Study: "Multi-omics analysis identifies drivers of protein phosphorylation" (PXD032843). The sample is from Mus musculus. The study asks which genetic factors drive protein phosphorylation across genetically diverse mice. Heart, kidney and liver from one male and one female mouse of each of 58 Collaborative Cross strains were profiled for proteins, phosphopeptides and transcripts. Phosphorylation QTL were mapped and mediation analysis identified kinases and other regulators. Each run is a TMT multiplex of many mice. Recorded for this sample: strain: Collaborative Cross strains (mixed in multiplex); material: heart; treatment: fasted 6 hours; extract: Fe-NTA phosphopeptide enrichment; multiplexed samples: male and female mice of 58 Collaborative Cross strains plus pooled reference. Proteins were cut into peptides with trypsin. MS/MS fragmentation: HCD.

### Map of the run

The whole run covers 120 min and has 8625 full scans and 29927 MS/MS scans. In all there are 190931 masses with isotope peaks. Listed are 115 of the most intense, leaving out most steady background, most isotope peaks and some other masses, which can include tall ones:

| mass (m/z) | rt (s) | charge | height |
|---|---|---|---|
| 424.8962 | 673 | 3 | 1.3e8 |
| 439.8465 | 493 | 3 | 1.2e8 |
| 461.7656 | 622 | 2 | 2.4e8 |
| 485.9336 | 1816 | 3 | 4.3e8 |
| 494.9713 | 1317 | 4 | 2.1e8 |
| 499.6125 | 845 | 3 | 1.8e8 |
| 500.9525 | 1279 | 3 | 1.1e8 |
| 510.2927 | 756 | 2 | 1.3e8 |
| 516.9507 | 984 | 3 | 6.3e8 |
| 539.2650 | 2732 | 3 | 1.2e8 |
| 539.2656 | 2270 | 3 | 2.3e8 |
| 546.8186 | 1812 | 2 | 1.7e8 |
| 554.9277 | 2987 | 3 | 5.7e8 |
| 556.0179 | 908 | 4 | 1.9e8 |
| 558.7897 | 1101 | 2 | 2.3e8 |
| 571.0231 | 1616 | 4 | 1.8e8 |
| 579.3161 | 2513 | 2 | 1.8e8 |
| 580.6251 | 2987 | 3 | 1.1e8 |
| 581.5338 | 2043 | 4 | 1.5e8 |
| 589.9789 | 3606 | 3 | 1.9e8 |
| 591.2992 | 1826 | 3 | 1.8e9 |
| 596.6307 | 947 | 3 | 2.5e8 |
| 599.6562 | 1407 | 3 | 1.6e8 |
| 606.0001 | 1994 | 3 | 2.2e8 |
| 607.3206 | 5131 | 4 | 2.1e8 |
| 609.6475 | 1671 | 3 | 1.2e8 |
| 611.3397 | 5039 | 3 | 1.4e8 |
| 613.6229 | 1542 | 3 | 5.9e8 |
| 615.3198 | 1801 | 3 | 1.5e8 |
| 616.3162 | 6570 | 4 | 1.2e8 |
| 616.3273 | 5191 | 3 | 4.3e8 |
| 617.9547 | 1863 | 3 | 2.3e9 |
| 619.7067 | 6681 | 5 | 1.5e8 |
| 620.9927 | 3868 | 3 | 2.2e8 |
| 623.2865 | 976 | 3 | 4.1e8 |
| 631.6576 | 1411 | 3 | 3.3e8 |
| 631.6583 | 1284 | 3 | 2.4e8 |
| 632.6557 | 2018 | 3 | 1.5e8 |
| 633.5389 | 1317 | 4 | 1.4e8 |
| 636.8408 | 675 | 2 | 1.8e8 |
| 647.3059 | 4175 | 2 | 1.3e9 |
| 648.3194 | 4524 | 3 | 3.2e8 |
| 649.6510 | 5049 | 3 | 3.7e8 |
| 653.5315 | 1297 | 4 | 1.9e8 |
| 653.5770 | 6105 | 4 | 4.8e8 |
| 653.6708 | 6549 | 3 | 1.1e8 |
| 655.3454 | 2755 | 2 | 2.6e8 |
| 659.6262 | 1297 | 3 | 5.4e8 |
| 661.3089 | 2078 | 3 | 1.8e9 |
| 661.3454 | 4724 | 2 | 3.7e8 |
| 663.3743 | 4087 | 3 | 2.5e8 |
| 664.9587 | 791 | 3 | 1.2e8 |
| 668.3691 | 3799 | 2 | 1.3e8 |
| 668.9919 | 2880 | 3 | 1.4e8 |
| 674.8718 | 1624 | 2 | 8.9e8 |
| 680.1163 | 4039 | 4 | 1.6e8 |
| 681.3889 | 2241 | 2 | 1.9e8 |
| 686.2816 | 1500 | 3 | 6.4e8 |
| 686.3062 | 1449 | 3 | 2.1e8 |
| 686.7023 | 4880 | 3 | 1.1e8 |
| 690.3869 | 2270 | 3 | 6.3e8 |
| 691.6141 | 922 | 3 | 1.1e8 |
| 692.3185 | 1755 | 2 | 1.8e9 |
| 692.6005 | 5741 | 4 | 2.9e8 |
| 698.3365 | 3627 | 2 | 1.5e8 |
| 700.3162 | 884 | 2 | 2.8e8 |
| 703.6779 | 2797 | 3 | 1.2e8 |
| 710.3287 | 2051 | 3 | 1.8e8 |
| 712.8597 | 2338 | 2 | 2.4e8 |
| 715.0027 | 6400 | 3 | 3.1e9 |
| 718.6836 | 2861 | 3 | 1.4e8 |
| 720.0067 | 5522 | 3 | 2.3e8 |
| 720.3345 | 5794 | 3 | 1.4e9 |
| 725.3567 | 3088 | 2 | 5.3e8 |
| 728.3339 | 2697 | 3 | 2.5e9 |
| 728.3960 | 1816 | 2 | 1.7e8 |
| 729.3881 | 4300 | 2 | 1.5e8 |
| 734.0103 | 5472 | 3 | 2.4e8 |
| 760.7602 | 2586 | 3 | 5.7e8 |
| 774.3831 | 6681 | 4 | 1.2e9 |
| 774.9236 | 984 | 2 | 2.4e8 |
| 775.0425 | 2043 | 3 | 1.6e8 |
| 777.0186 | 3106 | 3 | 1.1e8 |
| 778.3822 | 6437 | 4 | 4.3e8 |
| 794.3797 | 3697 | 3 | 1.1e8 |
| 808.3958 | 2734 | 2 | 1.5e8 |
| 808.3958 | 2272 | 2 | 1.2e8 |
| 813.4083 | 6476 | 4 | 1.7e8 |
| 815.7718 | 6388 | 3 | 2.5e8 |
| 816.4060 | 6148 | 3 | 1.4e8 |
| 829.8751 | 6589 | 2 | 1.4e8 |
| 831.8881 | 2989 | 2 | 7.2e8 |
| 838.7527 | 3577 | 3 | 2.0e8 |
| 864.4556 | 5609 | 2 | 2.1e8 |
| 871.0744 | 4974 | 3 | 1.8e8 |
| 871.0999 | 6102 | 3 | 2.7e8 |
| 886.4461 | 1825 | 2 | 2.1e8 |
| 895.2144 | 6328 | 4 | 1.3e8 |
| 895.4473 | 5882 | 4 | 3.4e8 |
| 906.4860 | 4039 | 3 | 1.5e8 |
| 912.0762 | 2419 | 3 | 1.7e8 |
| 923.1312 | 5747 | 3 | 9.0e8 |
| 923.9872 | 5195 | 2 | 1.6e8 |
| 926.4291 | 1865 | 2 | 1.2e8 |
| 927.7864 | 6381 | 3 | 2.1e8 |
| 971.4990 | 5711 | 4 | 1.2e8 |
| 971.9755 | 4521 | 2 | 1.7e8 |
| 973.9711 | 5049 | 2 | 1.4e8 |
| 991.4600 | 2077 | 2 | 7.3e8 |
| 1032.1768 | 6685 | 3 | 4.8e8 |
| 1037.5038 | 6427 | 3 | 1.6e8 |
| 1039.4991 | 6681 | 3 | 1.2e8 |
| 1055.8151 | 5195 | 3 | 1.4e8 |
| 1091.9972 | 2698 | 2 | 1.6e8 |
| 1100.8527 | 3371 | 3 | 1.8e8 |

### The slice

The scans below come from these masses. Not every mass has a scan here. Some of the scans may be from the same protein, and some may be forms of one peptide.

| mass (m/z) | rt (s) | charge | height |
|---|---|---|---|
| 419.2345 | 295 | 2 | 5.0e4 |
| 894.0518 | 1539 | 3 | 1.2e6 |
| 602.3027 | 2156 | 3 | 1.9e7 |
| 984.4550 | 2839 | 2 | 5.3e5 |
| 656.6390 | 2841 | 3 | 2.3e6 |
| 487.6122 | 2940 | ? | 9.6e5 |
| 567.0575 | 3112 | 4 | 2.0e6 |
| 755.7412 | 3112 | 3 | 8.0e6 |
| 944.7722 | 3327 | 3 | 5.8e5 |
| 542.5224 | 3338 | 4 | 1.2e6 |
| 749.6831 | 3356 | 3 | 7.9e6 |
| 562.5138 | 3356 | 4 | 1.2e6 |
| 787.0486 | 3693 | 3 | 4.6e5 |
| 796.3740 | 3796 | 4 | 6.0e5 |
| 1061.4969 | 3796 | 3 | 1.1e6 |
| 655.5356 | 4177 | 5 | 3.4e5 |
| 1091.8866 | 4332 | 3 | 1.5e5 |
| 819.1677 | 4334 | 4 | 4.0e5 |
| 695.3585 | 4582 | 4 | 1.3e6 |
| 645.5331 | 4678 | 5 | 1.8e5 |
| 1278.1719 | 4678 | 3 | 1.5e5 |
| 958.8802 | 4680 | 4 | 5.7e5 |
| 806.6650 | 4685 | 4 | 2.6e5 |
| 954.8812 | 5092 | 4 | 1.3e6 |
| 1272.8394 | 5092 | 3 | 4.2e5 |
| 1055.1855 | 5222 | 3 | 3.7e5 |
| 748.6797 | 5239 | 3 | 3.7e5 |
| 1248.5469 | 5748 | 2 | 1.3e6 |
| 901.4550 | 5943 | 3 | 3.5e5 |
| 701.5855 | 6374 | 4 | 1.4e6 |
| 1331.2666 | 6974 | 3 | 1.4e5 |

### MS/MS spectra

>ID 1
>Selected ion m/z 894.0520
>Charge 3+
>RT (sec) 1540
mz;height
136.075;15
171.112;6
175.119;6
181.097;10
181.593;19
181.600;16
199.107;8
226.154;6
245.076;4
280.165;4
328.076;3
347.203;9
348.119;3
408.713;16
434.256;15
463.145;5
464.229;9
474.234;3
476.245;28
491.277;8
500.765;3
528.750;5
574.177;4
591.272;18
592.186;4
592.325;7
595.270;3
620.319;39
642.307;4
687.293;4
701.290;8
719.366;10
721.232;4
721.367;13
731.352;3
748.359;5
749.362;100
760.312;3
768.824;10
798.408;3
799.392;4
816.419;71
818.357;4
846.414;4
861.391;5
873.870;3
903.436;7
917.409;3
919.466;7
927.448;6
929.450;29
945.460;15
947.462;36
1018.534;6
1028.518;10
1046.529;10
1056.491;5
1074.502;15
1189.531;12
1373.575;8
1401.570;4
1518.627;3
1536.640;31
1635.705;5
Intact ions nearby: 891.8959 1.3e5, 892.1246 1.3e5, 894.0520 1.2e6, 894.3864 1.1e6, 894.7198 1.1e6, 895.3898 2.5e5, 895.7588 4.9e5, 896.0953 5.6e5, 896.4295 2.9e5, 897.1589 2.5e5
ID: [Acetyl]-MNRATGDPC[Carbamidomethyl]VSGGM[Oxidation]WGHRGS[Phospho]RPR (40%); or [Acetyl]-MNRATGDPC[Carbamidomethyl]VS[Phospho]GGM[Oxidation]WGHRGSRPR (15%)
The peaks do not settle the modification site.
Peak identities, taking the likeliest candidate: {"175.119": "y(1)", "1536.640": "y(13)", "768.824": "y(13)^2", "1635.705": "y(14)", "818.357": "y(14)^2", "1518.627": "y(13)-H2O", "760.312": "y(13)-NH3^2"}

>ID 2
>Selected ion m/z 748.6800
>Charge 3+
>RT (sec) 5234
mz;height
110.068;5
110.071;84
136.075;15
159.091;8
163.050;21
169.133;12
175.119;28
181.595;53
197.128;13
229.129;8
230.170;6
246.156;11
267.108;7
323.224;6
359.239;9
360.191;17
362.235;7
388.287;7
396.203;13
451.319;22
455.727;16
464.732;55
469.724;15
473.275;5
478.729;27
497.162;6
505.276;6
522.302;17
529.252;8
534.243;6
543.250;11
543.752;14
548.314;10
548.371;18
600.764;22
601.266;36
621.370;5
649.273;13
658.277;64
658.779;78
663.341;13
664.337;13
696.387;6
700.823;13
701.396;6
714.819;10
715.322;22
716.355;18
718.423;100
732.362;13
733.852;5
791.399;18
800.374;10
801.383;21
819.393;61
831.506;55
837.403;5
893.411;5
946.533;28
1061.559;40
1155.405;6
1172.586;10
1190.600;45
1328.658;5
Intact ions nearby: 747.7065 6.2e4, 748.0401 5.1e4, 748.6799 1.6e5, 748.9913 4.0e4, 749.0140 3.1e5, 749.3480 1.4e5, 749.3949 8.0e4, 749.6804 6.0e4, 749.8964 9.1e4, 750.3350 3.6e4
ID: [TMTpro]-GWDS[Phospho]SHEDDLPVYLAR (80%); or [TMTpro]-GWDSS[Phospho]HEDDLPVYLAR (15%)
The peaks do not settle the modification site.
Peak identities, taking the likeliest candidate: {"175.119": "y(1)", "246.156": "y(2)", "359.239": "y(3)", "522.302": "y(4)", "621.370": "y(5)", "718.423": "y(6)", "831.506": "y(7)", "946.533": "y(8)", "1061.559": "y(9)", "1190.600": "y(10)", "664.337": "y(11)^2", "362.235": "b(1)", "548.314": "b(2)", "663.341": "b(3)", "229.129": "y(2)-NH3", "505.276": "y(4)-NH3", "701.396": "y(6)-NH3", "1172.586": "y(10)-H2O", "732.362": "b(4)-H3PO4", "819.393": "b(5)-H3PO4", "478.729": "b(6)-H3PO4^2", "543.250": "b(7)-H3PO4^2", "600.764": "b(8)-H3PO4^2", "658.277": "b(9)-H3PO4^2", "714.819": "b(10)-H3PO4^2", "169.133": "int. PV-CO", "197.128": "int. PV", "267.108": "int. HE", "360.191": "int. PVY", "473.275": "int. LPVY", "497.162": "int. HEDD", "110.071": "immonium H", "136.075": "immonium Y", "159.091": "immonium W", "543.752": "b(7)-H3PO4^2+i", "658.779": "b(9)-H3PO4^2+i"}

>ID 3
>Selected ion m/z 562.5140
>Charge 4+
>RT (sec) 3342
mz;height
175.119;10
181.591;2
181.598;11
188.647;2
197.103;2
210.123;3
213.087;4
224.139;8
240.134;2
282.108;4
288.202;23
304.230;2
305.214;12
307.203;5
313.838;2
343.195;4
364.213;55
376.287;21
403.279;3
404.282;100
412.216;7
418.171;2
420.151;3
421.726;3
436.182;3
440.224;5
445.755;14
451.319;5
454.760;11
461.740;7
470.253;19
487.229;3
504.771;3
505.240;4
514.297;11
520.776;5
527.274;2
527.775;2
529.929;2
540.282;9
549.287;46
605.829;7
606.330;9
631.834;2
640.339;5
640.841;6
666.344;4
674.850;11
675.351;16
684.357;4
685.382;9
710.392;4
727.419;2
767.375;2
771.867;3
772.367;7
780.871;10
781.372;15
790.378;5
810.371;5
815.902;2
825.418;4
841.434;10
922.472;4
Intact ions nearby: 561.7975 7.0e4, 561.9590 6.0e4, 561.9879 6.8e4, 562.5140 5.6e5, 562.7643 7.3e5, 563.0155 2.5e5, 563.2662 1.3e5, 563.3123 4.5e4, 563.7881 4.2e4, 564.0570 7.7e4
ID: [TMTpro]-VPS[Phospho]DSS[Phospho]LGTPDGRPELR (75%); or [TMTpro]-VPS[Phospho]DS[Phospho]SLGTPDGRPELR (15%); or [TMTpro]-VPSDS[Phospho]S[Phospho]LGTPDGRPELR (10%)
The peaks do not settle the modification site.
Peak identities, taking the likeliest candidate: {"175.119": "y(1)", "288.202": "y(2)", "514.297": "y(4)", "224.139": "y(5)^3", "727.419": "y(6)", "364.213": "y(6)^2", "421.726": "y(7)^2", "470.253": "y(8)^2", "313.838": "y(8)^3", "520.776": "y(9)^2", "549.287": "y(10)^2", "605.829": "y(11)^2", "404.282": "b(1)", "710.392": "y(6)-NH3", "825.418": "y(7)-NH3", "922.472": "y(8)-NH3", "461.740": "y(8)-NH3^2", "540.282": "y(10)-H2O^2", "685.382": "b(4)-H3PO4", "376.287": "a(1)", "640.339": "a(3)", "213.087": "int. PD", "440.224": "int. GRPE", "305.214": "whole tag", "606.330": "y(11)^2+i"}

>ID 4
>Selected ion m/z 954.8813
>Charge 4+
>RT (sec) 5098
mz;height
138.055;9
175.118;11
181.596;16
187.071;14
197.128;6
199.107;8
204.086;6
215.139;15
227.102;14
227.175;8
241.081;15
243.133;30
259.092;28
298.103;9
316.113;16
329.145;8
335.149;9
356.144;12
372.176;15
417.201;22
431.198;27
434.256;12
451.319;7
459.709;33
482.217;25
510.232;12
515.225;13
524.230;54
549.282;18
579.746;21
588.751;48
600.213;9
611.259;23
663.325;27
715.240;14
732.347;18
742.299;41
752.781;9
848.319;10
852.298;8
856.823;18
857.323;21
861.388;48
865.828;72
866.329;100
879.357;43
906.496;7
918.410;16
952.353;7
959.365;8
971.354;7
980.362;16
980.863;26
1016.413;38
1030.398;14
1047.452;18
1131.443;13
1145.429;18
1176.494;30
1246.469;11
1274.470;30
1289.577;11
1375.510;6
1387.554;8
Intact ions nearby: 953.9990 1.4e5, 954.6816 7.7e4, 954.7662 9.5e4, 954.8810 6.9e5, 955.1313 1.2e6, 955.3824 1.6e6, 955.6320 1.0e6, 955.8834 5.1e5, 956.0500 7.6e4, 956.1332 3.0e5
ID: [TMTpro]-EDNS[Phospho]EGEEILEEVGGDPEEEDDHHMEFC[Carbamidomethyl]R (99%)
Peak identities: {"175.118": "y(1)", "335.149": "y(2)", "482.217": "y(3)", "611.259": "y(4)", "742.299": "y(5)", "879.357": "y(6)", "1016.413": "y(7)", "1131.443": "y(8)", "1246.469": "y(9)", "1375.510": "y(10)", "752.781": "y(11)^2", "865.828": "y(13)^2", "980.362": "y(16)^2", "434.256": "b(1)", "549.282": "b(2)", "663.325": "b(3)", "959.365": "b(5)", "1145.429": "b(7)", "1274.470": "b(8)", "1387.554": "b(9)", "856.823": "y(13)-H2O^2", "971.354": "y(16)-H2O^2", "732.347": "b(4)-H3PO4", "861.388": "b(5)-H3PO4", "918.410": "b(6)-H3PO4", "1047.452": "b(7)-H3PO4", "1176.494": "b(8)-H3PO4", "1289.577": "b(9)-H3PO4", "187.071": "int. EG", "199.107": "int. PE-CO", "215.139": "int. EI-CO", "227.102": "int. PE", "227.175": "int. IL", "241.081": "int. EE-H2O", "243.133": "int. EI", "259.092": "int. EE", "298.103": "int. EGE-H2O", "316.113": "int. EGE", "329.145": "int. VGGD", "356.144": "int. PEE", "372.176": "int. EEI", "600.213": "int. PEEED", "715.240": "int. PEEEDD", "857.323": "y(13)-H2O^2+i", "866.329": "y(13)^2+i", "980.863": "y(16)^2+i"}

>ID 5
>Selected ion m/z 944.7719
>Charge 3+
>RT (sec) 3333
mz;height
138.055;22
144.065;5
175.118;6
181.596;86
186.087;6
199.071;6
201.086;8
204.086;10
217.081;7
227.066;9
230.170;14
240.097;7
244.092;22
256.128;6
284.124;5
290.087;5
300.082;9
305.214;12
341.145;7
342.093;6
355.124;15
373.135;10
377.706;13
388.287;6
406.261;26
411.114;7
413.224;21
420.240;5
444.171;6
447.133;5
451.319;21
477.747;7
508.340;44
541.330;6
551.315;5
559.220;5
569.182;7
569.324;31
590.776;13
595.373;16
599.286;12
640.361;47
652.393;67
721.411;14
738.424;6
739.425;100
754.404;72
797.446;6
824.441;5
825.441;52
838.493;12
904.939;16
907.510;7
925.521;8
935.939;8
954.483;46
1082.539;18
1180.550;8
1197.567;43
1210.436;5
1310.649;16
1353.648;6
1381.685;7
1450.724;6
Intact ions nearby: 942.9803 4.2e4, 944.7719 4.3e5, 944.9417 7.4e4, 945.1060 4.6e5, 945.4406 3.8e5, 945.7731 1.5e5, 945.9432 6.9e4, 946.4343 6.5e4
ID: [TMTpro]-TYANAEQDLAS[Phospho]EDDSVSGSGK[TMTpro] (55%); or [TMTpro]-TYANAEQDLASEDDS[Phospho]VSGSGK[TMTpro] (40%)
The peaks do not settle the modification site.
Peak identities, taking the likeliest candidate: {"451.319": "y(1)", "508.340": "y(2)", "595.373": "y(3)", "652.393": "y(4)", "739.425": "y(5)", "838.493": "y(6)", "925.521": "y(7)", "406.261": "b(1)", "569.324": "b(2)", "640.361": "b(3)", "754.404": "b(4)", "825.441": "b(5)", "954.483": "b(6)", "1082.539": "b(7)", "1197.567": "b(8)", "1310.649": "b(9)", "1381.685": "b(10)", "721.411": "y(5)-H2O", "907.510": "y(7)-H2O", "1353.648": "y(11)-H3PO4", "551.315": "b(2)-H2O", "1180.550": "b(8)-NH3", "541.330": "a(2)", "797.446": "a(5)", "186.087": "int. AN", "201.086": "int. AE", "244.092": "int. QD", "355.124": "int. EQD-H2O", "373.135": "int. EQD", "444.171": "int. AEQD", "447.133": "int. EDDS", "305.214": "whole tag"}

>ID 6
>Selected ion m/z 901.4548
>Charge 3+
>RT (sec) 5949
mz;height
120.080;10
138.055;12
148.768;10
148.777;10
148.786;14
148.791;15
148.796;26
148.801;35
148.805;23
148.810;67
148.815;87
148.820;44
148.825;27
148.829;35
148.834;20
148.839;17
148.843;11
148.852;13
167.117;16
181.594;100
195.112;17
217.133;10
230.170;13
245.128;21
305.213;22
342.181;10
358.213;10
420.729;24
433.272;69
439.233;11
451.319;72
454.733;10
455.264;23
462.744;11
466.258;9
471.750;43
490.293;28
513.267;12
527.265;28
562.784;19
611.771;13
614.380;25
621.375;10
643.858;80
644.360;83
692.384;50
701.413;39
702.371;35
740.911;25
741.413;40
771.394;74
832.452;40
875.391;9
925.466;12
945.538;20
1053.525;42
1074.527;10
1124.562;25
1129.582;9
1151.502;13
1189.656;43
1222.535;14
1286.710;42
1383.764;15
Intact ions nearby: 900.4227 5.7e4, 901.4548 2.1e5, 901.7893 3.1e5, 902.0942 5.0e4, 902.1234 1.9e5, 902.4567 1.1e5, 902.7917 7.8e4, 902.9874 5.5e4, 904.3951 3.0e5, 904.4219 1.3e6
ID: [TMTpro]-QGPDS[Phospho]PGQAPPPPFLMSYK[TMTpro] (99%)
Peak identities: {"451.319": "y(1)", "614.380": "y(2)", "701.413": "y(3)", "832.452": "y(4)", "945.538": "y(5)", "1189.656": "y(7)", "1286.710": "y(8)", "643.858": "y(8)^2", "1383.764": "y(9)", "692.384": "y(9)^2", "740.911": "y(10)^2", "433.272": "b(1)", "490.293": "b(2)", "702.371": "b(4)", "1151.502": "b(8)", "1222.535": "b(9)", "771.394": "b(5)-H3PO4", "925.466": "b(7)-H3PO4", "1053.525": "b(8)-H3PO4", "1124.562": "b(9)-H3PO4", "167.117": "int. PP-CO", "195.112": "int. PP", "217.133": "int. PF-CO", "245.128": "int. PF", "342.181": "int. PPF", "358.213": "int. PFL", "439.233": "int. PPPF", "455.264": "int. PPFL", "120.080": "immonium F", "305.213": "whole tag", "644.360": "y(8)^2+i", "741.413": "y(10)^2+i"}

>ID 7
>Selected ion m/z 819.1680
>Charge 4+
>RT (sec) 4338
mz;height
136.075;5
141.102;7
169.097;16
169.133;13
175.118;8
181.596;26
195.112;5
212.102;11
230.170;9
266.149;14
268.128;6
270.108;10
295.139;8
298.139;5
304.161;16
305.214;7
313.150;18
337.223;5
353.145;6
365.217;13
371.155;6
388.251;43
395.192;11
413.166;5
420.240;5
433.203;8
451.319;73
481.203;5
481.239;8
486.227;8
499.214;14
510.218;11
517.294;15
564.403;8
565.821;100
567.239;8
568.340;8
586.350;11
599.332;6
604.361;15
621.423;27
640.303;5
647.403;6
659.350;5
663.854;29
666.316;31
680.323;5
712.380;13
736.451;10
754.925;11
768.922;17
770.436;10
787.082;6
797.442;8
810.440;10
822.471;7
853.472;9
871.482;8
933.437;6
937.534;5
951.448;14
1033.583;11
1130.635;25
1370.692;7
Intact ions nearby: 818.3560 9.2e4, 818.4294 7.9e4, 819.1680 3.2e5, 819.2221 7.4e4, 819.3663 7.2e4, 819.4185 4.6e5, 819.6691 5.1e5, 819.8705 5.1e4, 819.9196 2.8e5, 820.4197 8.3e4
ID: [TMTpro]-T[Phospho]PTPSTPGDTQPNTPAPVPPAEDGIK[TMTpro] (85%)
Peak identities: {"451.319": "y(1)", "564.403": "y(2)", "621.423": "y(3)", "736.451": "y(4)", "1033.583": "y(7)", "517.294": "y(7)^2", "1130.635": "y(8)", "565.821": "y(8)^2", "486.227": "b(1)", "586.350": "b(3)-H3PO4", "666.316": "b(3)-H2O", "770.436": "b(5)-H3PO4", "871.482": "b(6)-H3PO4", "951.448": "b(6)-H2O", "141.102": "int. PA-CO", "169.097": "int. PA", "195.112": "int. PP", "212.102": "int. PN", "266.149": "int. PAP", "270.108": "int. PGD", "295.139": "int. PNT-H2O", "298.139": "int. PAE", "313.150": "int. PNT", "365.217": "int. PAPV", "371.155": "int. TPGD", "395.192": "int. PPAE", "413.166": "int. PAED", "481.239": "int. PNTPA", "499.214": "int. PGDTQ", "510.218": "int. PPAED", "567.239": "int. PPAEDG", "305.214": "whole tag"}

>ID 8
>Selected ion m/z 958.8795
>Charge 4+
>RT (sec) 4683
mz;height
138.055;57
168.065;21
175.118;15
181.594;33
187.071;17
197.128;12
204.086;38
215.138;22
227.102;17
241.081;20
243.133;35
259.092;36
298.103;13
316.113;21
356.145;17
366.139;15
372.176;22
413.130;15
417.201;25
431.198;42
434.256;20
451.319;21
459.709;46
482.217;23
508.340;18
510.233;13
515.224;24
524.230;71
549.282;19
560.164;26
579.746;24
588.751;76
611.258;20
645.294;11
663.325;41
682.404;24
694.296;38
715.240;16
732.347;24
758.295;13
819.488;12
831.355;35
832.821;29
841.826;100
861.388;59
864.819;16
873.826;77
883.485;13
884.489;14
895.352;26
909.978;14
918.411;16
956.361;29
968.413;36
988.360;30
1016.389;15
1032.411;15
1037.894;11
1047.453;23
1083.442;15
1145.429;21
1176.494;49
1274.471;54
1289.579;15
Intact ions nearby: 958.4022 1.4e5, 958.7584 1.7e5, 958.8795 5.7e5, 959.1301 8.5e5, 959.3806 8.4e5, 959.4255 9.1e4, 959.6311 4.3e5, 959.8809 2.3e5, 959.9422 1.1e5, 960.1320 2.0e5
Relative to scan 4, this peptide measures about 15.99 Da heavier. Recurring here: scan 4's b(1), b(2), b(3), b(7), b(8), y(1), y(3) and y(4). Moved by the same mass, divided by the ion's charge: that scan's y(5) to 758.295, y(6) to 895.352, y(7) to 1032.411, y(13)^2 to 873.826, y(16)^2 to 988.360.
ID: [TMTpro]-EDNS[Phospho]EGEEILEEVGGDPEEEDDHHM[Oxidation]EFC[Carbamidomethyl]R (99%)
Peak identities: {"175.118": "y(1)", "482.217": "y(3)", "611.258": "y(4)", "758.295": "y(5)", "895.352": "y(6)", "1032.411": "y(7)", "873.826": "y(13)^2", "988.360": "y(16)^2", "1037.894": "y(17)^2", "434.256": "b(1)", "549.282": "b(2)", "663.325": "b(3)", "1016.389": "b(6)", "1145.429": "b(7)", "1274.471": "b(8)", "694.296": "y(5)-CH4SO", "831.355": "y(6)-CH4SO", "968.413": "y(7)-CH4SO", "1083.442": "y(8)-CH4SO", "841.826": "y(13)-CH4SO^2", "864.819": "y(13)-H2O^2", "956.361": "y(16)-CH4SO^2", "732.347": "b(4)-H3PO4", "861.388": "b(5)-H3PO4", "918.411": "b(6)-H3PO4", "1047.453": "b(7)-H3PO4", "1176.494": "b(8)-H3PO4", "1289.579": "b(9)-H3PO4", "298.103": "int. EGE-H2O", "316.113": "int. EGE", "356.145": "int. PEE", "372.176": "int. EEI", "715.240": "int. PEEEDD"}

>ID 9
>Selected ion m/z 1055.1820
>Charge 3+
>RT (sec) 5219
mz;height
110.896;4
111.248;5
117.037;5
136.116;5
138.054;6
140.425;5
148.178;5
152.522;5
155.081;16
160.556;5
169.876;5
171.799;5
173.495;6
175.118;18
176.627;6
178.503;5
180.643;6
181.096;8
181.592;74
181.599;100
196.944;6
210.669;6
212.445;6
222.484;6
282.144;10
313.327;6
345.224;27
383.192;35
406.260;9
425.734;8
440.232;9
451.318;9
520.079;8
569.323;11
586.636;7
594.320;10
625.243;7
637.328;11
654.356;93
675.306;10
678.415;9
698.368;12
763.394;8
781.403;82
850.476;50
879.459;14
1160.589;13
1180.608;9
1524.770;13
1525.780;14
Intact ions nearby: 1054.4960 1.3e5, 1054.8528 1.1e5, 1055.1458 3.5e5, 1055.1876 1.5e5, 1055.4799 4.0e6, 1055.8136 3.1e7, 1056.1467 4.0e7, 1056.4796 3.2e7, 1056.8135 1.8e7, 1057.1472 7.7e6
ID: [TMTpro]-TYET[Phospho]PPPSPGLDPTFSNQPVPPDAVR (85%); or [TMTpro]-TYETPPPS[Phospho]PGLDPTFSNQPVPPDAVR (5%)
The peaks do not settle the modification site.
Peak identities, taking the likeliest candidate: {"175.118": "y(1)", "345.224": "y(3)", "654.356": "y(6)", "850.476": "y(8)", "1524.770": "y(14)", "406.260": "b(1)", "569.323": "b(2)", "698.368": "b(3)", "637.328": "y(6)-NH3", "781.403": "b(4)-H3PO4", "155.081": "int. PG", "282.144": "int. PPS", "383.192": "int. PGLD", "675.306": "int. PTFSNQ", "1525.780": "y(14)+i"}

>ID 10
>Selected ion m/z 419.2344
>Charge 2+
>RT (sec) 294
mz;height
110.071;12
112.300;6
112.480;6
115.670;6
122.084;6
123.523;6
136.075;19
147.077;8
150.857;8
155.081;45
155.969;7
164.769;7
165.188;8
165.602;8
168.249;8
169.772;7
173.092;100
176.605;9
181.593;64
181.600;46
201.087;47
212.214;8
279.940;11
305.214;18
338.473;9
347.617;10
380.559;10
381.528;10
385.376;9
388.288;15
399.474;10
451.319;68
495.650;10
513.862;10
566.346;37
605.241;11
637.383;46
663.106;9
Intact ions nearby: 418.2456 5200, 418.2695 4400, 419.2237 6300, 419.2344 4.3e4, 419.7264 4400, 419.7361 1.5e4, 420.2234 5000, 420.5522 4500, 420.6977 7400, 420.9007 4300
ID: not identified

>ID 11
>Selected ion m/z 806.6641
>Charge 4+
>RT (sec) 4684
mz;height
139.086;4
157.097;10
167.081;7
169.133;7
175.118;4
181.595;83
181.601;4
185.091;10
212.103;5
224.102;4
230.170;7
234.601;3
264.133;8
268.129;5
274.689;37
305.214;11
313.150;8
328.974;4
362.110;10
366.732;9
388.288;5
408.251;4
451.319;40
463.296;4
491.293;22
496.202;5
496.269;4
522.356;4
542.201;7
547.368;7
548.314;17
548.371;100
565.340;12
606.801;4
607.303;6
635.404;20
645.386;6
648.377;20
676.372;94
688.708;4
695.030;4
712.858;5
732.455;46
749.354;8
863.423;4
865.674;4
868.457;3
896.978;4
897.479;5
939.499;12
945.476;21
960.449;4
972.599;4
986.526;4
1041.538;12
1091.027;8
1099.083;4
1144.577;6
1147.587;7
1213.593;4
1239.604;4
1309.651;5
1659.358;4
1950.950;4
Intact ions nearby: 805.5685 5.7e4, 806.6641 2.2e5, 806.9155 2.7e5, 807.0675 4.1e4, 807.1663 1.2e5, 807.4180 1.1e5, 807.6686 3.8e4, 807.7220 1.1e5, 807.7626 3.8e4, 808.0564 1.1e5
ID: [TMTpro]-WGQPPS[Phospho]PTPVPRPPDADPNTPSPK[TMTpro] (65%); or [TMTpro]-WGQPPSPT[Phospho]PVPRPPDADPNTPSPK[TMTpro] (20%)
The peaks do not settle the modification site.
Peak identities, taking the likeliest candidate: {"451.319": "y(1)", "548.371": "y(2)", "274.689": "y(2)^2", "635.404": "y(3)", "732.455": "y(4)", "366.732": "y(4)^2", "896.978": "y(14)^2", "491.293": "b(1)", "548.314": "b(2)", "676.372": "b(3)", "408.251": "y(5)-H2O^2", "986.526": "y(16)-NH3^2", "939.499": "b(6)-H3PO4", "1041.538": "b(17)-H3PO4^2", "463.296": "a(1)", "648.377": "a(3)", "157.097": "int. PS-CO", "167.081": "int. PS-H2O", "185.091": "int. PS", "212.103": "int. PN", "313.150": "int. PNT", "362.110": "int. PPS[Phospho]", "496.202": "int. PPDAD", "305.214": "whole tag", "897.479": "y(14)^2+i"}

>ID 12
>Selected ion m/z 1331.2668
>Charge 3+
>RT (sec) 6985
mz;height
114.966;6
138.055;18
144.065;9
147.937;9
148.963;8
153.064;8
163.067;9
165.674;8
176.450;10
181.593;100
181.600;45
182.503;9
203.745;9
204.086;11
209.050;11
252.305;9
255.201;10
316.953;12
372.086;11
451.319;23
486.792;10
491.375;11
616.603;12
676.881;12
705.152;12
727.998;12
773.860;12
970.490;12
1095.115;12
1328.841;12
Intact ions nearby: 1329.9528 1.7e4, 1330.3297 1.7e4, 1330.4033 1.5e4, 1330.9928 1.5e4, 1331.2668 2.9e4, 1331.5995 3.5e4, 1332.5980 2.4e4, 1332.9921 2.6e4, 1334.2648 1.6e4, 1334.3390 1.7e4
ID: unassigned

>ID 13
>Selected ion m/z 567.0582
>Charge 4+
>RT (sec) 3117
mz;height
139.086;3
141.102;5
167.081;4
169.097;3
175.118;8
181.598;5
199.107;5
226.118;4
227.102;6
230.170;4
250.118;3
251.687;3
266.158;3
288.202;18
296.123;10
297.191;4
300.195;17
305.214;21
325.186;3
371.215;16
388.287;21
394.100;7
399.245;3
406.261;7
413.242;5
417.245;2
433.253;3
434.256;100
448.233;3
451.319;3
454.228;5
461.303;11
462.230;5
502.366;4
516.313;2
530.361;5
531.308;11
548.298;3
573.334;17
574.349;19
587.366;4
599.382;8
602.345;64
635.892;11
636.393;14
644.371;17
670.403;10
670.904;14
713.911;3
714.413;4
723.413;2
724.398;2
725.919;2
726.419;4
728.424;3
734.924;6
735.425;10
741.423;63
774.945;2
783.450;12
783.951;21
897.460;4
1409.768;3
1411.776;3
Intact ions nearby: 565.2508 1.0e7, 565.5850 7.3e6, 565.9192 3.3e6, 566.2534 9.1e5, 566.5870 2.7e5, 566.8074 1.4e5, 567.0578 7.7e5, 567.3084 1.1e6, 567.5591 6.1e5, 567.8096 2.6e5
ID: [TMTpro]-EPAPES[Phospho]PK[TMTpro]PAGVEIR (99%)
Peak identities: {"175.118": "y(1)", "288.202": "y(2)", "417.245": "y(3)", "516.313": "y(4)", "573.334": "y(5)", "644.371": "y(6)", "741.423": "y(7)", "371.215": "y(7)^2", "587.366": "y(8)^2", "635.892": "y(9)^2", "434.256": "b(1)", "531.308": "b(2)", "602.345": "b(3)", "723.413": "y(7)-H2O", "724.398": "y(7)-NH3", "670.403": "y(10)-H3PO4^2", "734.924": "y(11)-H3PO4^2", "783.450": "y(12)-H3PO4^2", "897.460": "b(6)-H3PO4", "713.911": "b(8)-H3PO4^2", "406.261": "a(1)", "574.349": "a(3)", "141.102": "int. PA-CO", "169.097": "int. PA", "199.107": "int. PE-CO", "226.118": "int. PAG", "227.102": "int. PE", "325.186": "int. PAGV", "394.100": "int. PES[Phospho]", "454.228": "int. PAGVE", "502.366": "int. PK[TMTpro]-CO", "530.361": "int. PK[TMTpro]", "305.214": "whole tag", "636.393": "y(9)^2+i", "670.904": "y(10)-H3PO4^2+i", "714.413": "b(8)-H3PO4^2+i", "735.425": "y(11)-H3PO4^2+i", "783.951": "y(12)-H3PO4^2+i"}

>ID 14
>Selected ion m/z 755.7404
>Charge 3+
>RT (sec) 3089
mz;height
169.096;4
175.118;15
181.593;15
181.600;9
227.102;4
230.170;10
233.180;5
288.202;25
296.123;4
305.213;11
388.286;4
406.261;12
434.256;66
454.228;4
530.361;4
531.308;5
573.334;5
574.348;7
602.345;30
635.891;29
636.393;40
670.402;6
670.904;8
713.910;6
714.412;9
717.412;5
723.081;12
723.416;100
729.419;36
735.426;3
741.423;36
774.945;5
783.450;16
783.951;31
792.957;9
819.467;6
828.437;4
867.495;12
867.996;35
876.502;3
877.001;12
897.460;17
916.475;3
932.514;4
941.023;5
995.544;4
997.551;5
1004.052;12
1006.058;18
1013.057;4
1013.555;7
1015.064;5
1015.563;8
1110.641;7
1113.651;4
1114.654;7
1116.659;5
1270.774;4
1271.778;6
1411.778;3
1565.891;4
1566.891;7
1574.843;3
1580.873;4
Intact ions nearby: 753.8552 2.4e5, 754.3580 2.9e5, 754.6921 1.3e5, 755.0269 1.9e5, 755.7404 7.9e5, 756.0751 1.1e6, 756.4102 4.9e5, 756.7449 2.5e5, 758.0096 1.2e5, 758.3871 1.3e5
Same neutral mass as scan 13, at another charge and at about the same time. The peaks in common include that scan's b(1), b(2), b(3), y(1), y(2), y(5), y(7) and y(9)^2.
ID: [TMTpro]-EPAPES[Phospho]PK[TMTpro]PAGVEIR (99%)
Peak identities: {"175.118": "y(1)", "288.202": "y(2)", "573.334": "y(5)", "741.423": "y(7)", "1270.774": "y(9)", "635.891": "y(9)^2", "916.475": "y(14)^2", "434.256": "b(1)", "531.308": "b(2)", "602.345": "b(3)", "828.437": "b(5)", "723.416": "y(7)-H2O", "670.402": "y(10)-H3PO4^2", "1565.891": "y(12)-H3PO4", "783.450": "y(12)-H3PO4^2", "867.495": "y(14)-H3PO4^2", "897.460": "b(6)-H3PO4", "713.910": "b(8)-H3PO4^2", "406.261": "a(1)", "574.348": "a(3)", "723.081": "precursor-H3PO4^3", "169.096": "int. PA", "227.102": "int. PE", "454.228": "int. PAGVE", "530.361": "int. PK[TMTpro]", "305.213": "whole tag", "636.393": "y(9)^2+i", "670.904": "y(10)-H3PO4^2+i", "714.412": "b(8)-H3PO4^2+i", "1271.778": "y(9)+i"}

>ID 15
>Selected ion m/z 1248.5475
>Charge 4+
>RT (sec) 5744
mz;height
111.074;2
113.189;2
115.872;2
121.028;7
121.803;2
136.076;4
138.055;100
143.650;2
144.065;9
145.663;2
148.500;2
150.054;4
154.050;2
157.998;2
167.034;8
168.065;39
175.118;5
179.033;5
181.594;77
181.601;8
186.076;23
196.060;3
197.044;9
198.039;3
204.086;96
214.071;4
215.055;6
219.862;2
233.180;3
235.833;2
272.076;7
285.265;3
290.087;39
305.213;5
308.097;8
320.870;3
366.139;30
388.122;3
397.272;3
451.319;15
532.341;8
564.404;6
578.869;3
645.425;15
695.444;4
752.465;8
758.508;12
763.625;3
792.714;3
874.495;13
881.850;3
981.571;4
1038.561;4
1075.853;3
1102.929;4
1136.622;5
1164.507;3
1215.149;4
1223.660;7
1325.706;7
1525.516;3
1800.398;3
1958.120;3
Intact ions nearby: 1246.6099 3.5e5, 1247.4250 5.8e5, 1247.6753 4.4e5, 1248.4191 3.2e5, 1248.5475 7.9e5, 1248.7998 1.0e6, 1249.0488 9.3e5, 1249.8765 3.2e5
ID: not identified

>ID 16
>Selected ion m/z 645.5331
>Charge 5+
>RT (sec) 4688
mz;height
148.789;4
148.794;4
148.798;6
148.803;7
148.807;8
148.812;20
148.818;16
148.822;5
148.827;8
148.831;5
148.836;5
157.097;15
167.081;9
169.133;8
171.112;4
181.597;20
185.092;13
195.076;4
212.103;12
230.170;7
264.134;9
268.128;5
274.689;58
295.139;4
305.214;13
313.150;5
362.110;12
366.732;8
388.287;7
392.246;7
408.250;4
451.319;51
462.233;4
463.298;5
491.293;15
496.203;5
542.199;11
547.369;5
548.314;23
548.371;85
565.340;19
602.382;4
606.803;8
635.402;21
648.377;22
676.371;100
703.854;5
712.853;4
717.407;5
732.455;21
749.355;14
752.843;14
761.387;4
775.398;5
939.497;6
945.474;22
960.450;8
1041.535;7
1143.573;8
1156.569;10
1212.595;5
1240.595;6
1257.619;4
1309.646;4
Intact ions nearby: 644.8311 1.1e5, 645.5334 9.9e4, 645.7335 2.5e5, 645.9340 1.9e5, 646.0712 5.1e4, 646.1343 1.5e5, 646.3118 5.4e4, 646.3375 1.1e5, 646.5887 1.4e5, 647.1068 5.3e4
ID: [TMTpro]-WGQPPS[Phospho]PTPVPRPPDADPNTPSPK[TMTpro] (65%); or [TMTpro]-WGQPPSPT[Phospho]PVPRPPDADPNTPSPK[TMTpro] (20%); or [TMTpro]-WGQPPSPTPVPRPPDADPNT[Phospho]PSPK[TMTpro] (5%)
The peaks do not settle the modification site.
Peak identities, taking the likeliest candidate: {"451.319": "y(1)", "548.371": "y(2)", "274.689": "y(2)^2", "635.402": "y(3)", "732.455": "y(4)", "366.732": "y(4)^2", "491.293": "b(1)", "548.314": "b(2)", "676.371": "b(3)", "408.250": "y(5)-H2O^2", "939.497": "b(6)-H3PO4", "1041.535": "b(17)-H3PO4^2", "463.298": "a(1)", "648.377": "a(3)", "157.097": "int. PS-CO", "167.081": "int. PS-H2O", "185.092": "int. PS", "212.103": "int. PN", "295.139": "int. PNT-H2O", "313.150": "int. PNT", "362.110": "int. PPS[Phospho]", "496.203": "int. PPDAD", "305.214": "whole tag"}

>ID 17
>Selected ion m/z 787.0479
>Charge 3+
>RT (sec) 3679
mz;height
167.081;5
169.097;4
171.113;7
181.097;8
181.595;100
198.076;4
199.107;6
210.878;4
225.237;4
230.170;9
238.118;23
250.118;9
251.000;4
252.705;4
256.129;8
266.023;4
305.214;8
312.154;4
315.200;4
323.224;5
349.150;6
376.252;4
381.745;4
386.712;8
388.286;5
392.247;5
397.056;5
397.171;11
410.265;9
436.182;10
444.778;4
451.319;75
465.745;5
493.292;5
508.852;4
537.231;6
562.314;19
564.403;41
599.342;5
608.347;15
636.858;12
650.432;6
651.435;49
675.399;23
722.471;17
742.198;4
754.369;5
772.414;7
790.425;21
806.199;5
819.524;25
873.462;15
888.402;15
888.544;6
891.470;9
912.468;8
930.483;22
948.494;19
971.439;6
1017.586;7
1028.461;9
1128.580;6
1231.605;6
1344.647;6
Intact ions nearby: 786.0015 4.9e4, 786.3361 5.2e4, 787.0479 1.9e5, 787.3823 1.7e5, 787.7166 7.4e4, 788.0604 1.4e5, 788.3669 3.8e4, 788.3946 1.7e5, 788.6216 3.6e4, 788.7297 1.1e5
ID: [TMTpro]-STS[Phospho]IDTGPTES[Phospho]PASLK[TMTpro] (95%)
Peak identities: {"451.319": "y(1)", "564.403": "y(2)", "651.435": "y(3)", "722.471": "y(4)", "819.524": "y(5)", "410.265": "y(5)^2", "392.247": "b(1)", "493.292": "b(2)", "888.402": "b(5)", "888.544": "y(6)-H3PO4", "444.778": "y(6)-H3PO4^2", "1017.586": "y(7)-H3PO4", "608.347": "y(9)-H3PO4^2", "636.858": "y(10)-H3PO4^2", "562.314": "b(3)-H3PO4", "675.399": "b(4)-H3PO4", "790.425": "b(5)-H3PO4", "891.470": "b(6)-H3PO4", "971.439": "b(6)-H2O", "948.494": "b(7)-H3PO4", "1028.461": "b(7)-H2O", "169.097": "int. PA", "171.113": "int. PT-CO", "181.097": "int. PT-H2O", "199.107": "int. PT", "238.118": "int. TGP-H2O", "256.129": "int. TGP", "305.214": "whole tag"}

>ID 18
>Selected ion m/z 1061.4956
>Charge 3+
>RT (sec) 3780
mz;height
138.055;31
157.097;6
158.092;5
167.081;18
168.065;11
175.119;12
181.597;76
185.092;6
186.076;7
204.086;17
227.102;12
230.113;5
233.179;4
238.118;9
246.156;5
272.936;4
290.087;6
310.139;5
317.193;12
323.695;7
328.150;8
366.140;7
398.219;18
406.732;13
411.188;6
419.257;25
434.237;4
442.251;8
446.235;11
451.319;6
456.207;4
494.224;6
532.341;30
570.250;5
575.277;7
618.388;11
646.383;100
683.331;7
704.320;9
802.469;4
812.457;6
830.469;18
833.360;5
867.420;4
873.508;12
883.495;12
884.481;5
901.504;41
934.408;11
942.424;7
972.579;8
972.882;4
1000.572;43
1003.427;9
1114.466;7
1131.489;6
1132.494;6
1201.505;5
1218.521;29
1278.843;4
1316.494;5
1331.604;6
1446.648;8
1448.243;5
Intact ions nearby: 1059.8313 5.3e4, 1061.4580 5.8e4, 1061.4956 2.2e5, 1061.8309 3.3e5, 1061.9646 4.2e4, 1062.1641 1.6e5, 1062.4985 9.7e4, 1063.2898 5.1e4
ID: [TMTpro]-NLNPSAVPSPETQNLSQS[Phospho]TEEEEAAR (95%)
Peak identities: {"175.119": "y(1)", "246.156": "y(2)", "317.193": "y(3)", "446.235": "y(4)", "575.277": "y(5)", "704.320": "y(6)", "833.360": "y(7)", "934.408": "y(8)", "1316.494": "y(11)", "419.257": "b(1)", "532.341": "b(2)", "646.383": "b(3)", "830.469": "b(5)", "901.504": "b(6)", "1000.572": "b(7)", "158.092": "y(1)-NH3", "1003.427": "y(9)-H3PO4", "1131.489": "y(10)-H3PO4", "1218.521": "y(11)-H3PO4", "1331.604": "y(12)-H3PO4", "1132.494": "y(20)-H2O^2", "812.457": "b(5)-H2O", "883.495": "b(6)-H2O", "884.481": "b(6)-NH3", "618.388": "a(3)", "802.469": "a(5)", "873.508": "a(6)", "972.579": "a(7)", "157.097": "int. PS-CO", "167.081": "int. PS-H2O", "185.092": "int. PS", "227.102": "int. PE", "230.113": "int. TQ", "310.139": "int. PET-H2O", "328.150": "int. PET", "411.188": "int. PSPE", "456.207": "int. PETQ", "570.250": "int. PETQN", "683.331": "int. PETQNL"}

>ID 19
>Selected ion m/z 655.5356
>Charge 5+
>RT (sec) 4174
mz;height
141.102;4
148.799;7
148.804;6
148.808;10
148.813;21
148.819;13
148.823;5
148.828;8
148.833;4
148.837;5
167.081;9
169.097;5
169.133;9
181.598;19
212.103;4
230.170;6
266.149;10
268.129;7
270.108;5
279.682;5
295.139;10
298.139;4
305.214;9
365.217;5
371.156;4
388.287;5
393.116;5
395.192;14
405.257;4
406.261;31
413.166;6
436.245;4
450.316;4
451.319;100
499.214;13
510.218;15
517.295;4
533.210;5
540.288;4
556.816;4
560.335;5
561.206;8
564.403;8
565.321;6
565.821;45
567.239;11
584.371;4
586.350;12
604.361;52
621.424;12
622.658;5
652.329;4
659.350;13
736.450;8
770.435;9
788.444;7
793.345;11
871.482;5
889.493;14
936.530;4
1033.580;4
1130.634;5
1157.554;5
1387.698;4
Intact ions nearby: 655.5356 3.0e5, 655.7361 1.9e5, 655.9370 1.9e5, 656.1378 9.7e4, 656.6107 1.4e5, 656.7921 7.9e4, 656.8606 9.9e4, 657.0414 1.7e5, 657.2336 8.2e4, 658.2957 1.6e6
The same neutral mass as scan 7, at another charge, but 3 min earlier. A modification may sit on another residue here, which would move the fragments between the two sites. The peaks in common include scan 7's y(1), y(2), y(3), y(4), y(7), y(7)^2, y(8) and y(8)^2.
ID: [TMTpro]-TPTPSTPGDTQPNT[Phospho]PAPVPPAEDGIK[TMTpro] (80%)
Peak identities: {"451.319": "y(1)", "564.403": "y(2)", "621.424": "y(3)", "736.450": "y(4)", "936.530": "y(6)", "1033.580": "y(7)", "517.295": "y(7)^2", "1130.634": "y(8)", "565.821": "y(8)^2", "406.261": "b(1)", "604.361": "b(3)", "788.444": "b(5)", "889.493": "b(6)", "1387.698": "b(11)", "556.816": "y(8)-H2O^2", "586.350": "b(3)-H2O", "770.435": "b(5)-H2O", "871.482": "b(6)-H2O", "141.102": "int. PA-CO", "169.097": "int. PA", "212.103": "int. PN", "266.149": "int. PAP", "270.108": "int. PGD", "298.139": "int. PAE", "365.217": "int. PAPV", "371.156": "int. TPGD", "393.116": "int. PNT[Phospho]", "395.192": "int. PPAE", "413.166": "int. PAED", "499.214": "int. PGDTQ", "510.218": "int. PPAED", "561.206": "int. PNT[Phospho]PA", "567.239": "int. PPAEDG", "305.214": "whole tag"}

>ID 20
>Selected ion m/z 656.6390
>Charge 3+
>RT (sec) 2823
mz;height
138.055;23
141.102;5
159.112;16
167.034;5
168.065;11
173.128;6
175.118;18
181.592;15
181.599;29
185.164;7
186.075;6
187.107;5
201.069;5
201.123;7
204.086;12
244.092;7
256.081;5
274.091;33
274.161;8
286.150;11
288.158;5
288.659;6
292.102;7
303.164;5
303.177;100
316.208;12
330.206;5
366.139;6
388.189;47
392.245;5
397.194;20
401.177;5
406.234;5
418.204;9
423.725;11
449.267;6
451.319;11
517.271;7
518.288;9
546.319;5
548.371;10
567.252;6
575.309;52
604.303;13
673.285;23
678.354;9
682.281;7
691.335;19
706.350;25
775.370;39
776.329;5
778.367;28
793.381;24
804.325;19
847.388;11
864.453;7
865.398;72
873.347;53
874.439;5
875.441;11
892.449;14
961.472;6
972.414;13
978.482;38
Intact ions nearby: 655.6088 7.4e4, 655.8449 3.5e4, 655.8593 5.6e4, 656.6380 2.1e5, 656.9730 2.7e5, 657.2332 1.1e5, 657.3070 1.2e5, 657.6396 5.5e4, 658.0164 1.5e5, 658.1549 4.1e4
ID: [TMTpro]-SGS[Phospho]GMSVISSSSVDQR (99%)
Peak identities: {"175.118": "y(1)", "303.177": "y(2)", "418.204": "y(3)", "517.271": "y(4)", "604.303": "y(5)", "691.335": "y(6)", "778.367": "y(7)", "865.398": "y(8)", "978.482": "y(9)", "392.245": "b(1)", "449.267": "b(2)", "673.285": "b(4)", "804.325": "b(5)", "286.150": "y(2)-NH3", "401.177": "y(3)-NH3", "847.388": "y(8)-H2O", "518.288": "b(3)-H3PO4", "575.309": "b(4)-H3PO4", "706.350": "b(5)-H3PO4", "793.381": "b(6)-H3PO4", "873.347": "b(6)-H2O", "892.449": "b(7)-H3PO4", "972.414": "b(7)-H2O", "776.329": "a(5)", "159.112": "int. SV-CO", "173.128": "int. IS-CO", "187.107": "int. SV", "201.123": "int. IS", "244.092": "int. DQ"}

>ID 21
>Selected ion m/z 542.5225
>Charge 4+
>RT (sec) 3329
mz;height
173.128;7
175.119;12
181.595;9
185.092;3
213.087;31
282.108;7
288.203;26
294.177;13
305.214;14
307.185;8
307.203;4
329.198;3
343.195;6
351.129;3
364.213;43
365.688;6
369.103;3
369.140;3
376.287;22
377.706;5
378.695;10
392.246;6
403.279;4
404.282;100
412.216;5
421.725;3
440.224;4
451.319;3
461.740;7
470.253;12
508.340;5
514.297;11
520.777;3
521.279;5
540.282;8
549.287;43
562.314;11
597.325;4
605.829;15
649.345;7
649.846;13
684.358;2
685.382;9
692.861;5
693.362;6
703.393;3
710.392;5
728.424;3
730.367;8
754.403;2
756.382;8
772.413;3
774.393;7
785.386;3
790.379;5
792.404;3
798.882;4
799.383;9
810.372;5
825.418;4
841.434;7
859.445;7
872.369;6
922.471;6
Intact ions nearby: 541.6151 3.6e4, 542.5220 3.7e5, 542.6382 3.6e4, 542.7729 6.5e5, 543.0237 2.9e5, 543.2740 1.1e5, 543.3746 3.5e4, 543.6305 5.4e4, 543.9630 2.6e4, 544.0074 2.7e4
ID: [TMTpro]-VPS[Phospho]DSSLGTPDGRPELR (75%); or [TMTpro]-VPSDS[Phospho]SLGTPDGRPELR (20%)
The peaks do not settle the modification site.
Peak identities, taking the likeliest candidate: {"175.119": "y(1)", "288.203": "y(2)", "514.297": "y(4)", "364.213": "y(6)^2", "421.725": "y(7)^2", "470.253": "y(8)^2", "520.777": "y(9)^2", "549.287": "y(10)^2", "605.829": "y(11)^2", "649.345": "y(12)^2", "692.861": "y(13)^2", "404.282": "b(1)", "710.392": "y(6)-NH3", "825.418": "y(7)-NH3", "922.471": "y(8)-NH3", "461.740": "y(8)-NH3^2", "540.282": "y(10)-H2O^2", "685.382": "b(4)-H3PO4", "772.413": "b(5)-H3PO4", "859.445": "b(6)-H3PO4", "376.287": "a(1)", "185.092": "int. PD-CO", "213.087": "int. PD", "440.224": "int. GRPE", "305.214": "whole tag", "693.362": "y(13)^2+i"}

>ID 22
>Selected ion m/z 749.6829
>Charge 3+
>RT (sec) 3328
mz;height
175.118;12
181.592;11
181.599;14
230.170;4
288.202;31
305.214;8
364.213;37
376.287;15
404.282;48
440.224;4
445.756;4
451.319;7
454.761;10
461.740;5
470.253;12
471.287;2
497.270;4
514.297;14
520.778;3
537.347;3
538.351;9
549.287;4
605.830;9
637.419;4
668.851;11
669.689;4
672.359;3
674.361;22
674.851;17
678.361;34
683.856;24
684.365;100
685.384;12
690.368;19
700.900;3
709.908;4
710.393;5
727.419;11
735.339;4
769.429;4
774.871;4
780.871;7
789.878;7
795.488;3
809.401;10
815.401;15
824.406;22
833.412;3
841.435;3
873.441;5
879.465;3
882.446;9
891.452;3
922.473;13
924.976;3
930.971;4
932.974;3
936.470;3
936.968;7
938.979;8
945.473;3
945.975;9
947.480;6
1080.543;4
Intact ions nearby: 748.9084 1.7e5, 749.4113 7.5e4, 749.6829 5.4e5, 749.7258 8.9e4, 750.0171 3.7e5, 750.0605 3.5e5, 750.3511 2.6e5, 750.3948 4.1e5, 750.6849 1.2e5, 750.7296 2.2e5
ID: [TMTpro]-VPS[Phospho]DSS[Phospho]LGTPDGRPELR (70%); or [TMTpro]-VPS[Phospho]DS[Phospho]SLGTPDGRPELR (25%)
The peaks do not settle the modification site.
Peak identities, taking the likeliest candidate: {"175.118": "y(1)", "288.202": "y(2)", "514.297": "y(4)", "727.419": "y(6)", "364.213": "y(6)^2", "470.253": "y(8)^2", "520.778": "y(9)^2", "549.287": "y(10)^2", "605.830": "y(11)^2", "404.282": "b(1)", "497.270": "y(4)-NH3", "710.393": "y(6)-NH3", "922.473": "y(8)-NH3", "461.740": "y(8)-NH3^2", "1080.543": "y(10)-NH3", "683.856": "y(13)-H3PO4^2", "685.384": "b(4)-H3PO4", "376.287": "a(1)", "440.224": "int. GRPE", "305.214": "whole tag"}

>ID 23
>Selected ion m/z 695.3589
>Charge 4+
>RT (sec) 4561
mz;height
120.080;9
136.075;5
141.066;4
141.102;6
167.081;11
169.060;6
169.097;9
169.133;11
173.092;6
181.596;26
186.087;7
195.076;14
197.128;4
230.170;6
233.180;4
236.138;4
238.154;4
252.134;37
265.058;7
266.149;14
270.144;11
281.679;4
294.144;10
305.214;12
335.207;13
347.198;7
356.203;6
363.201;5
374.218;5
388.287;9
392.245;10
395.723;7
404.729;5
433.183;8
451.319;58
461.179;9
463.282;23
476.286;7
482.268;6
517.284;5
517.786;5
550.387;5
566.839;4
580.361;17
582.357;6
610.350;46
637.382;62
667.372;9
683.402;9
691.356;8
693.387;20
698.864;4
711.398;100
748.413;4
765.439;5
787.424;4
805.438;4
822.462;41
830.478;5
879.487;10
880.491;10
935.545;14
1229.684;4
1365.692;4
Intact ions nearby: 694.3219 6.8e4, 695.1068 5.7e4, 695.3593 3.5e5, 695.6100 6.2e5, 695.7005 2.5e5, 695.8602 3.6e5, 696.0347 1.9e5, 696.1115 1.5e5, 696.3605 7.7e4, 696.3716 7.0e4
ID: [TMTpro]-SAFTPAT[Phospho]ATGSSPSPVLGQGEK[TMTpro] (65%); or [TMTpro]-SAFTPATATGSS[Phospho]PSPVLGQGEK[TMTpro] (15%); or [TMTpro]-SAFTPATATGSSPS[Phospho]PVLGQGEK[TMTpro] (10%)
The peaks do not settle the modification site.
Peak identities, taking the likeliest candidate: {"451.319": "y(1)", "580.361": "y(2)", "637.382": "y(3)", "765.439": "y(4)", "822.462": "y(5)", "935.545": "y(6)", "392.245": "b(1)", "463.282": "b(2)", "610.350": "b(3)", "711.398": "b(4)", "879.487": "b(6)", "281.679": "y(2)-H2O^2", "748.413": "y(4)-NH3", "374.218": "y(4)-H2O^2", "805.438": "y(5)-NH3", "693.387": "b(4)-H2O", "1365.692": "b(12)-H3PO4", "582.357": "a(3)", "683.402": "a(4)", "141.102": "int. PA-CO", "169.097": "int. PA", "169.133": "int. PV-CO", "173.092": "int. AT", "186.087": "int. GQ", "197.128": "int. PV", "252.134": "int. TPA-H2O", "270.144": "int. TPA", "120.080": "immonium F", "305.214": "whole tag", "880.491": "b(6)+i"}

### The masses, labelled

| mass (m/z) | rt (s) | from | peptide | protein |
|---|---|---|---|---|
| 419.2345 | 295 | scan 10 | not assigned | - |
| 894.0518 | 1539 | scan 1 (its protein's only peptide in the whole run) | [Acetyl]-MNRATGDPC[Carbamidomethyl]VSGGM[Oxidation]WGHRGS[Phospho]RPR (only a guess) | Apc2, if the peptide is right (rests on one peptide) |
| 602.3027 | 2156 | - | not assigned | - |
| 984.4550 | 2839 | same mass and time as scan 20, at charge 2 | [TMTpro]-SGS[Phospho]GMSVISSSSVDQR | Itsn1 |
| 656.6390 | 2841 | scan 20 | [TMTpro]-SGS[Phospho]GMSVISSSSVDQR | Itsn1 |
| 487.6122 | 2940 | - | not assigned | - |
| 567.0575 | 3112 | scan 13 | [TMTpro]-EPAPES[Phospho]PK[TMTpro]PAGVEIR | Dpysl3 |
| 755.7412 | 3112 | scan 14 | [TMTpro]-EPAPES[Phospho]PK[TMTpro]PAGVEIR | Dpysl3 |
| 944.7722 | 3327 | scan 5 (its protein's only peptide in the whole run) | [TMTpro]-TYANAEQDLAS[Phospho]EDDSVSGSGK[TMTpro] (site uncertain) | Abcc1 (rests on one peptide) |
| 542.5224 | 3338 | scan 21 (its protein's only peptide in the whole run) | [TMTpro]-VPS[Phospho]DSSLGTPDGRPELR (site uncertain) | Trip10 (rests on one peptide) |
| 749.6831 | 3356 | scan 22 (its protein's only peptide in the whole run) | [TMTpro]-VPS[Phospho]DSS[Phospho]LGTPDGRPELR (site uncertain) | Trip10 (rests on one peptide) |
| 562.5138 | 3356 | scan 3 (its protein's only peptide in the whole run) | [TMTpro]-VPS[Phospho]DSS[Phospho]LGTPDGRPELR (site uncertain) | Trip10 (rests on one peptide) |
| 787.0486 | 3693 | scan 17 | [TMTpro]-STS[Phospho]IDTGPTES[Phospho]PASLK[TMTpro] | Itsn1 |
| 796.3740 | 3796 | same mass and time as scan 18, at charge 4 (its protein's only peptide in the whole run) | [TMTpro]-NLNPSAVPSPETQNLSQS[Phospho]TEEEEAAR | Cd300lg (rests on one peptide) |
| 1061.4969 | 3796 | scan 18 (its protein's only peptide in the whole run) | [TMTpro]-NLNPSAVPSPETQNLSQS[Phospho]TEEEEAAR | Cd300lg (rests on one peptide) |
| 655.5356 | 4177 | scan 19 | [TMTpro]-TPTPSTPGDTQPNT[Phospho]PAPVPPAEDGIK[TMTpro] (uncertain) | Chd4, if the peptide is right |
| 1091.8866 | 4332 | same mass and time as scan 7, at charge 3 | [TMTpro]-T[Phospho]PTPSTPGDTQPNTPAPVPPAEDGIK[TMTpro] | Chd4 |
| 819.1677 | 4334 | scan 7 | [TMTpro]-T[Phospho]PTPSTPGDTQPNTPAPVPPAEDGIK[TMTpro] | Chd4 |
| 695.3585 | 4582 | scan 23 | [TMTpro]-SAFTPAT[Phospho]ATGSSPSPVLGQGEK[TMTpro] (site uncertain) | Itsn1 |
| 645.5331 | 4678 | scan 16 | [TMTpro]-WGQPPS[Phospho]PTPVPRPPDADPNTPSPK[TMTpro] (site uncertain) | Chd4 |
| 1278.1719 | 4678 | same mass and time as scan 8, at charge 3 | [TMTpro]-EDNS[Phospho]EGEEILEEVGGDPEEEDDHHM[Oxidation]EFC[Carbamidomethyl]R | Chd4 |
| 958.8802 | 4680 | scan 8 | [TMTpro]-EDNS[Phospho]EGEEILEEVGGDPEEEDDHHM[Oxidation]EFC[Carbamidomethyl]R | Chd4 |
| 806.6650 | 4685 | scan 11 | [TMTpro]-WGQPPS[Phospho]PTPVPRPPDADPNTPSPK[TMTpro] (site uncertain) | Chd4 |
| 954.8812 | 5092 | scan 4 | [TMTpro]-EDNS[Phospho]EGEEILEEVGGDPEEEDDHHMEFC[Carbamidomethyl]R | Chd4 |
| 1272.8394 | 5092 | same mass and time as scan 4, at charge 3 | [TMTpro]-EDNS[Phospho]EGEEILEEVGGDPEEEDDHHMEFC[Carbamidomethyl]R | Chd4 |
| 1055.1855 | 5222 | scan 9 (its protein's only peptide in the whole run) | [TMTpro]-TYET[Phospho]PPPSPGLDPTFSNQPVPPDAVR (site uncertain) | Mpp2 (rests on one peptide) |
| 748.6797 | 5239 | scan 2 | [TMTpro]-GWDS[Phospho]SHEDDLPVYLAR (site uncertain) | Dpysl3 |
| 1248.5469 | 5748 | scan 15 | not assigned | - |
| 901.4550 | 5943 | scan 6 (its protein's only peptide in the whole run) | [TMTpro]-QGPDS[Phospho]PGQAPPPPFLMSYK[TMTpro] | Kdm5a (rests on one peptide) |
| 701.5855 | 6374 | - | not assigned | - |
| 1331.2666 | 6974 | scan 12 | not assigned | - |

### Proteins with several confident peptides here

- Scans 2, 13 and 14: 2 peptides of Dihydropyrimidinase-like 3 (Dpysl3, E9PWE8). These scans cover residues 7-22 and 96-110 of its 683 residues.
- Scans 4, 7, 8, 11 and 16: 3 peptides of Chromodomain-helicase-DNA-binding protein 4 (Chd4, Q6PDQ2). These scans cover residues 418-446, 503-526 and 1533-1558 of its 1915 residues. Scan 19 may belong here too.
- Scans 17, 20 and 23: 3 peptides of Intersectin-1 (Itsn1, Q9Z0R4). These scans cover residues 313-328, 884-905 and 969-984 of its 1714 residues.